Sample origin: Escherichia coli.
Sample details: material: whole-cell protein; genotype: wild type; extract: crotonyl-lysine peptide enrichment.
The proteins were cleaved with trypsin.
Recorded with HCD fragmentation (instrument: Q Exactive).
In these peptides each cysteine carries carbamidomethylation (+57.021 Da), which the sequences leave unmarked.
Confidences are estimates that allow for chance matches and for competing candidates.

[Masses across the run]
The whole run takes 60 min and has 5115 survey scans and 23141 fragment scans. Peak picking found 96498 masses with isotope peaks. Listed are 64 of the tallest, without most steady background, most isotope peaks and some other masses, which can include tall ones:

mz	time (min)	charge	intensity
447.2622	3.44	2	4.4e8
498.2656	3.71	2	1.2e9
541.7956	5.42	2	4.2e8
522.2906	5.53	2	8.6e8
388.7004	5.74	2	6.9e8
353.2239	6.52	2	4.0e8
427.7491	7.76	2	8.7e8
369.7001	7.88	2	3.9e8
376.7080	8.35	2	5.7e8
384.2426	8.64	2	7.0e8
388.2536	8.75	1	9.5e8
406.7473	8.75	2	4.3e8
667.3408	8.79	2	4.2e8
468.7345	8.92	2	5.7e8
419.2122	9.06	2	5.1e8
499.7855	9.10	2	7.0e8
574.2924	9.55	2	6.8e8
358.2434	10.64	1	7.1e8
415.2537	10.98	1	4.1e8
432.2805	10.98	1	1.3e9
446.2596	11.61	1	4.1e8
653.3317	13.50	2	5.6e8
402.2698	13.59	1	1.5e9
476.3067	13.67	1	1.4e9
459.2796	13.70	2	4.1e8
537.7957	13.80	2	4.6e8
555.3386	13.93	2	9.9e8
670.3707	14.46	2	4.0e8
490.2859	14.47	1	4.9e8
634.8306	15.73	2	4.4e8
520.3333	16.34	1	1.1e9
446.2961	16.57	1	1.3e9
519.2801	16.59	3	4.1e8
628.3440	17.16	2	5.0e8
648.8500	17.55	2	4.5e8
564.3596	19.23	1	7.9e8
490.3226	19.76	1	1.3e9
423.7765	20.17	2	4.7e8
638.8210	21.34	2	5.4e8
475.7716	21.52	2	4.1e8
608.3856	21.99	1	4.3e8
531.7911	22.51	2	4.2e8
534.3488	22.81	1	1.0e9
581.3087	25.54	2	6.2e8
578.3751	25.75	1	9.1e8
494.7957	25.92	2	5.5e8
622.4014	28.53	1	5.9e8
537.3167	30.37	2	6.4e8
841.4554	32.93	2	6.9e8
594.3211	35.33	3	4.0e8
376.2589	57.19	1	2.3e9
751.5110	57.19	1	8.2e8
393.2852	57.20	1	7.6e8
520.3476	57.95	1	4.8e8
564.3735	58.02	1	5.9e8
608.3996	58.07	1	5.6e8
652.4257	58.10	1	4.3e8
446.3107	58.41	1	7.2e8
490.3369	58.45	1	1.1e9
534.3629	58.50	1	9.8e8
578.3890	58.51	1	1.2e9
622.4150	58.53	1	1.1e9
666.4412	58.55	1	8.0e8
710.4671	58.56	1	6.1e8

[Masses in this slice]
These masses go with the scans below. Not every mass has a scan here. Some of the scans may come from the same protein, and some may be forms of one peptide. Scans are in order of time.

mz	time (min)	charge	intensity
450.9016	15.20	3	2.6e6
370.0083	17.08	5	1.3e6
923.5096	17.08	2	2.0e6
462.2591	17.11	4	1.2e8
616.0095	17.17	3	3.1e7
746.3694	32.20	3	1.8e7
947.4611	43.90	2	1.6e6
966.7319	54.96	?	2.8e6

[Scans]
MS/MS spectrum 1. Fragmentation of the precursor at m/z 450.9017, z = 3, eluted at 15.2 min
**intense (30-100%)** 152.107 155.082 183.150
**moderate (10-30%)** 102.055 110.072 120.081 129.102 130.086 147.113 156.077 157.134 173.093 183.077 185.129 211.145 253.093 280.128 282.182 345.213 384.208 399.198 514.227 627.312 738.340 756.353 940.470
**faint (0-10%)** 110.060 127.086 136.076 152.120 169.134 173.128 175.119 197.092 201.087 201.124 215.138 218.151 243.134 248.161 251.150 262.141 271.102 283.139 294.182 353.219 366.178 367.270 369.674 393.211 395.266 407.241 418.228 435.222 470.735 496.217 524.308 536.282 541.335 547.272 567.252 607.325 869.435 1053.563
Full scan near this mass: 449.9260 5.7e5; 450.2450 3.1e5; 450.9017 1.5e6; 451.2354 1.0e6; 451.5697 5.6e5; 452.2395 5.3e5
Assignments:
y1 +K 147.113
y2 +D 262.141
y3 +H 399.198
y4 +D 514.227
y5 +L 627.312
y6 +E 756.353
y7 +I 869.435
y7++ 435.222
y8 +A 940.470
y8++ 470.735
y9 +L 1053.563
y10+++ +P 384.208
b2 +EA 201.087
y1-H2O 129.102
y1-NH3 130.086
y4-H2O 496.217
y6-H2O 738.340
y6-H2O++ 369.674
b2-H2O 183.077
b3-H2O 280.128
b4-H2O 393.211
b10-H2O++ 536.282
a1 102.055
a2 173.093
internal APL 282.182
internal APLA 353.219
internal LDH 366.178
internal PLAI 395.266
internal PLAIE 524.308
imm. H 110.072
Suggested sequence: EAPLAIELDHDK (0.99)

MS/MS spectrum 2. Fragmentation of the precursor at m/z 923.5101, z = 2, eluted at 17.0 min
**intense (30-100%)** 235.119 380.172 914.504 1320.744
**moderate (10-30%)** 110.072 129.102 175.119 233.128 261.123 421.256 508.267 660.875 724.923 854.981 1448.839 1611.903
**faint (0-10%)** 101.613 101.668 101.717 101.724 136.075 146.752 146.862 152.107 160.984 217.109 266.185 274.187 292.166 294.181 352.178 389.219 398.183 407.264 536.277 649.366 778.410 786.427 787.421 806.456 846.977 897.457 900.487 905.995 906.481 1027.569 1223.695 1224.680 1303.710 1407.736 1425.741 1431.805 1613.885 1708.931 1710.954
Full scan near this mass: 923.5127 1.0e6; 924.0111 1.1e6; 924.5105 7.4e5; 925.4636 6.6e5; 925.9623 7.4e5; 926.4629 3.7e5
Assignments:
y1 +R 175.119
y2 +V 274.187
y3 +F 421.256
y5 +ID 649.366
y6 +H 786.427
y8 +LQ 1027.569
y9 +K[+68.0262] 1223.695
y10 +P 1320.744
y10++ 660.875
y11 +K 1448.839
y11++ 724.923
y12 +Y 1611.903
y12++ 806.456
y13++ +P 854.981
b2 +HP 235.119
b3 +Y 398.183
y7-NH3 897.457
y10-NH3 1303.710
y11-NH3 1431.805
b2-H2O 217.109
b3-H2O 380.172
b4-H2O 508.267
b12-NH3++ 778.410
p-H2O++ 914.504
internal PY-CO 233.128
internal PY 261.123
internal PK[+68.0262]-CO 266.185
internal YK 292.166
internal PK[+68.0262] 294.181
internal PYK 389.219
internal PK[+68.0262]L 407.264
imm. H 110.072
imm. Y 136.075
Suggested sequence: HPYKPK[+68.0262]LQHIDFVR (0.99)

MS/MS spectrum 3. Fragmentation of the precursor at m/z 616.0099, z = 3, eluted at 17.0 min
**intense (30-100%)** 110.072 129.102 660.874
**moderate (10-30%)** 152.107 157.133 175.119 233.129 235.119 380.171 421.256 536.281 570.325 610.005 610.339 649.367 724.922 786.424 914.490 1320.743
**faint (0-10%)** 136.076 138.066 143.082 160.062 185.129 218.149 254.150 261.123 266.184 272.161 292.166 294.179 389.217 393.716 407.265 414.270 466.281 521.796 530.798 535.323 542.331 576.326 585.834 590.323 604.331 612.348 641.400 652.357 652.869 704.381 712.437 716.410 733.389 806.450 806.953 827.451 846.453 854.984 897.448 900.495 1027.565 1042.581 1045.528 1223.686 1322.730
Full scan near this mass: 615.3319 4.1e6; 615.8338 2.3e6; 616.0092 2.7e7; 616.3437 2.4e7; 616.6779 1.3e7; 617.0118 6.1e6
The same neutral mass as scan 2, in a different charge state and at about the same time. Recurring here: that scan's y6, y8, y9, y10, y10++, y11++, y12++ and y13++.
Assignments:
y1 +R 175.119
y3 +FV 421.256
y4 +D 536.281
y5 +I 649.367
y6 +H 786.424
y6++ 393.716
y7 +Q 914.490
y8 +L 1027.565
y9 +K[+68.0262] 1223.686
y9++ 612.348
y10 +P 1320.743
y10++ 660.874
y11++ +K 724.922
y12++ +Y 806.450
y13++ +P 854.984
y13+++ 570.325
b2 +HP 235.119
b8++ 530.798
y7-NH3 897.448
y10-NH3++ 652.357
y11-NH3++ 716.410
b3-H2O 380.171
b8-H2O 1042.581
b8-H2O++ 521.796
b9-H2O++ 590.323
b11-H2O++ 704.381
b13-H2O++ 827.451
p-H2O+++ 610.005
p-NH3+++ 610.339
internal PY-CO 233.129
internal PY 261.123
internal PK[+68.0262]-CO 266.184
internal YK 292.166
internal PK[+68.0262] 294.179
internal PYK 389.217
internal PK[+68.0262]L 407.265
internal PK[+68.0262]LQ 535.323
imm. H 110.072
imm. Y 136.076
Suggested sequence: HPYKPK[+68.0262]LQHIDFVR (0.99)

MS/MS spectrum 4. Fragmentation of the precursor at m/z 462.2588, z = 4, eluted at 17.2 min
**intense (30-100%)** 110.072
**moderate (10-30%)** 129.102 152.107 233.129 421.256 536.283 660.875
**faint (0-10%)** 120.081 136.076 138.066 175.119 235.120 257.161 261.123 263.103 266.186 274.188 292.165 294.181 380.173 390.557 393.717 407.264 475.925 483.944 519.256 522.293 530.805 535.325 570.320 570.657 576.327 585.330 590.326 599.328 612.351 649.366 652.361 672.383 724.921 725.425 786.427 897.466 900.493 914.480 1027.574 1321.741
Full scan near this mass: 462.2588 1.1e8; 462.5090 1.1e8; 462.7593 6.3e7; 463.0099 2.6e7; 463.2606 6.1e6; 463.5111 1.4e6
The same neutral mass as scan 2, at another charge and at about the same time. Shared peaks include that scan's y1, y2, y3, y5, y6, y8, y10++ and y11++.
Assignments:
y1 +R 175.119
y2 +V 274.188
y3 +F 421.256
y4 +D 536.283
y5 +I 649.366
y6 +H 786.427
y6++ 393.717
y7 +Q 914.480
y8 +L 1027.574
y9++ +K[+68.0262] 612.351
y10++ +P 660.875
y11++ +K 724.921
y13+++ +PY 570.320
b2 +HP 235.120
b8++ 530.805
b9++ +H 599.328
b11+++ +ID 475.925
y2-NH3 257.161
y4-NH3 519.256
y7-NH3 897.466
y10-NH3++ 652.361
b3-H2O 380.173
b8-NH3++ 522.293
b9-H2O++ 590.326
internal PY-CO 233.129
internal PY 261.123
internal DF 263.103
internal PK[+68.0262]-CO 266.186
internal YK 292.165
internal PK[+68.0262] 294.181
internal PK[+68.0262]L 407.264
internal PK[+68.0262]LQ 535.325
internal PK[+68.0262]LQH 672.383
imm. H 110.072
imm. F 120.081
imm. Y 136.076
y13+++ iso1 570.657
Suggested sequence: HPYKPK[+68.0262]LQHIDFVR (0.99)

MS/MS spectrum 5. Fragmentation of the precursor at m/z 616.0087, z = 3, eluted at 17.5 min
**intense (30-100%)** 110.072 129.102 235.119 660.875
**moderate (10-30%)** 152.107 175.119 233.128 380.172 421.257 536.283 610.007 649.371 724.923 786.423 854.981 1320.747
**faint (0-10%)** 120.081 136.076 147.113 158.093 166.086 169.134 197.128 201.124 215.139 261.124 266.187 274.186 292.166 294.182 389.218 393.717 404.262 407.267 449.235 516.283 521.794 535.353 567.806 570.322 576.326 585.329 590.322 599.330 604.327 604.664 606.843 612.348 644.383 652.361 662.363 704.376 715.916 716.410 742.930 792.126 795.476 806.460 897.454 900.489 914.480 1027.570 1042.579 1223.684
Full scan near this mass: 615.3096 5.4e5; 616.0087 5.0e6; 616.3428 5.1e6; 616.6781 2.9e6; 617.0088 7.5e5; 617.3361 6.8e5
The same neutral mass as scan 2, at another charge. Shared peaks include that scan's y6, y8, y9, y10, y10++, y11++, y12++ and y13++.
Assignments:
y1 +R 175.119
y2 +V 274.186
y3 +F 421.257
y4 +D 536.283
y5 +I 649.371
y6 +H 786.423
y6++ 393.717
y7 +Q 914.480
y8 +L 1027.570
y9 +K[+68.0262] 1223.684
y9++ 612.348
y10 +P 1320.747
y10++ 660.875
y11++ +K 724.923
y12++ +Y 806.460
y13++ +P 854.981
y13+++ 570.322
b2 +HP 235.119
b9++ 599.330
y1-NH3 158.093
y7-NH3 897.454
y7-NH3++ 449.235
y10-NH3++ 652.361
y11-H2O++ 715.916
y11-NH3++ 716.410
b3-H2O 380.172
b8-H2O 1042.579
b8-H2O++ 521.794
b9-H2O++ 590.322
b11-H2O++ 704.376
p-H2O+++ 610.007
internal PY-CO 233.128
internal PY 261.124
internal PK[+68.0262]-CO 266.187
internal YK 292.166
internal PK[+68.0262] 294.182
internal PYK 389.218
internal PK[+68.0262]L 407.267
internal PYKPK[+68.0262]L 795.476
imm. H 110.072
imm. F 120.081
imm. Y 136.076
Suggested sequence: HPYKPK[+68.0262]LQHIDFVR (0.99)

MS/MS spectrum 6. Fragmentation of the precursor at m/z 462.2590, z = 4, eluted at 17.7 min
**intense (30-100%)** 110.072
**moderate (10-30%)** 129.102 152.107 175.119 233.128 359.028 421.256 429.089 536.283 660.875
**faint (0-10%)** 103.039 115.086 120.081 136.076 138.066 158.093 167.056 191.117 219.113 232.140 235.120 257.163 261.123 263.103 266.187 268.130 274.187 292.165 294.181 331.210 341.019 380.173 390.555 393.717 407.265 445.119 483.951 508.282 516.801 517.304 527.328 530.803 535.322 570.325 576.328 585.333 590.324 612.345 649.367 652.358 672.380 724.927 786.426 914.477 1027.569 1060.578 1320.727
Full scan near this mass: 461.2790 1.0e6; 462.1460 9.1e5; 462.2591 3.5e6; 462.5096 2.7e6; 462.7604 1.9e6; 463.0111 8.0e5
The same precursor as scan 4. The peaks in common include that scan's y6, y6++, y7, y8, y9++, y10++, y11++ and y13+++.
Assignments:
y1 +R 175.119
y2 +V 274.187
y3 +F 421.256
y4 +D 536.283
y5 +I 649.367
y6 +H 786.426
y6++ 393.717
y7 +Q 914.477
y8 +L 1027.569
y9++ +K[+68.0262] 612.345
y10++ +P 660.875
y11++ +K 724.927
y13+++ +PY 570.325
b2 +HP 235.120
b8++ 530.803
y1-NH3 158.093
y2-NH3 257.163
y10-NH3++ 652.358
b3-H2O 380.173
b9-H2O++ 590.324
internal PY-CO 233.128
internal PY 261.123
internal DF 263.103
internal PK[+68.0262]-CO 266.187
internal YK 292.165
internal PK[+68.0262] 294.181
internal PK[+68.0262]L 407.265
internal PK[+68.0262]LQ 535.322
internal PK[+68.0262]LQH 672.380
imm. H 110.072
imm. F 120.081
imm. Y 136.076
Suggested sequence: HPYKPK[+68.0262]LQHIDFVR (0.99)

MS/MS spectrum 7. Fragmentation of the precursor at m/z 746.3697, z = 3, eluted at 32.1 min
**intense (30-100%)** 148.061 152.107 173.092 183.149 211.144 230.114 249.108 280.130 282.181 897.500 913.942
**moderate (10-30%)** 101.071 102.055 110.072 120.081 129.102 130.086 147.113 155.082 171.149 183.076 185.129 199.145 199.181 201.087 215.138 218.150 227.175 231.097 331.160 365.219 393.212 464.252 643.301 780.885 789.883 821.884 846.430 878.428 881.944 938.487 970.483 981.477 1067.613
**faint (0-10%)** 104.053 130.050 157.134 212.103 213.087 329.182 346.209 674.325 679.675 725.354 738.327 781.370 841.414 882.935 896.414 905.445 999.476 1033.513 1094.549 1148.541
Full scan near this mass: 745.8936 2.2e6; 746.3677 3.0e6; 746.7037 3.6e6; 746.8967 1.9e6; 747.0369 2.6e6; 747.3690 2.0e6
Against scan 1, the neutral mass is about 886.40 Da heavier. Shared peaks include scan 1's b2 and y1. Moved by the same mass, divided by the ion's charge: scan 1's y2 to 1148.541 (y9 here), y7++ to 878.428 (y14++ here), y8++ to 913.942 (y15++ here), y10+++ to 679.675 (y17+++ here).
Assignments:
y1 +K 147.113
y2 +A 218.150
y3 +Q 346.209
y6 +M[+15.9949]NM 738.327
y8 +K[+68.0262]V 1033.513
y9 +D 1148.541
y10++ +H 643.301
y13++ +ELD 821.884
y14++ +I 878.428
y15++ +A 913.942
y16++ +L 970.483
y17+++ +P 679.675
b2 +EA 201.087
y1-H2O 129.102
y1-NH3 130.086
y3-NH3 329.182
y6-CH4SO 674.325
y13-CH4SO++ 789.883
y15-CH4SO++ 881.944
y16-CH4SO++ 938.487
b2-H2O 183.076
b3-H2O 280.130
b4-H2O 393.212
b5-H2O 464.252
a1 102.055
a2 173.092
internal APL 282.181
imm. Q 101.071
imm. M 104.053
imm. H 110.072
Suggested sequence: EAPLAIELDHDK[+68.0262]VM[+15.9949]NMQAK (0.75) or EAPLAIELDHDK[+68.0262]VMNM[+15.9949]QAK (0.25)
The peaks do not settle the modification site.

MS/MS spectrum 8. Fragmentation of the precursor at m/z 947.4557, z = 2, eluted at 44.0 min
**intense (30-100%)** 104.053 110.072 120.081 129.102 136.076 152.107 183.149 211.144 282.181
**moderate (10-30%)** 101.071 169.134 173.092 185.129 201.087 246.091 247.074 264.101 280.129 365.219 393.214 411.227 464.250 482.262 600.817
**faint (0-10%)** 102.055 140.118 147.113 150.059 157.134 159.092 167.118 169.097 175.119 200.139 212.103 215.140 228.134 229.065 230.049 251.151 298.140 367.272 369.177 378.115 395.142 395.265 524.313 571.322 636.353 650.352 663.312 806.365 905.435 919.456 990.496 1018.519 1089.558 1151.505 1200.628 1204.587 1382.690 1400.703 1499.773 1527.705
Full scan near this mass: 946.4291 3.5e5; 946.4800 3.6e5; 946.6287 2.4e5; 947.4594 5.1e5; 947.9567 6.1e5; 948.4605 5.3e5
Assignments:
y1 +M 150.059
y2 +N 264.101
y3 +M 395.142
b2 +EA 201.087
b3 +P 298.140
b4 +L 411.227
b5 +A 482.262
b10 1089.558
b11 +D 1204.587
b12 +K[+68.0262] 1400.703
b13 +V 1499.773
y2-H2O 246.091
y2-NH3 247.074
y3-NH3 378.115
b3-H2O 280.129
b4-H2O 393.214
b5-H2O 464.250
b12-H2O 1382.690
a1 102.055
a2 173.092
internal APL 282.181
internal PLAI 395.265
internal PLAIE 524.313
imm. M 104.053
imm. H 110.072
Suggested sequence: EAPLAIELDHDK[+68.0262]VMNM (0.90)

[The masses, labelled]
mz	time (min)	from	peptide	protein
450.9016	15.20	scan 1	EAPLAIELDHDK	rplY
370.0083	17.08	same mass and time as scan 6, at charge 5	HPYKPK[+68.0262]LQHIDFVR	rplY
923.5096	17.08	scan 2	HPYKPK[+68.0262]LQHIDFVR	rplY
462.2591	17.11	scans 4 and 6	HPYKPK[+68.0262]LQHIDFVR	rplY
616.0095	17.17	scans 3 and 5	HPYKPK[+68.0262]LQHIDFVR	rplY
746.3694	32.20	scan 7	EAPLAIELDHDK[+68.0262]VM[+15.9949]NMQAK (site uncertain)	rplY
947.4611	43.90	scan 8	EAPLAIELDHDK[+68.0262]VMNM	rplY
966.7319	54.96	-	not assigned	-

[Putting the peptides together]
- Scans 1, 2, 3, 4, 5, 6, 7 and 8: 4 peptides of Large ribosomal subunit protein bL25 (rplY, P68919). These scans cover residues 35-53 and 80-93 of its 94 residues.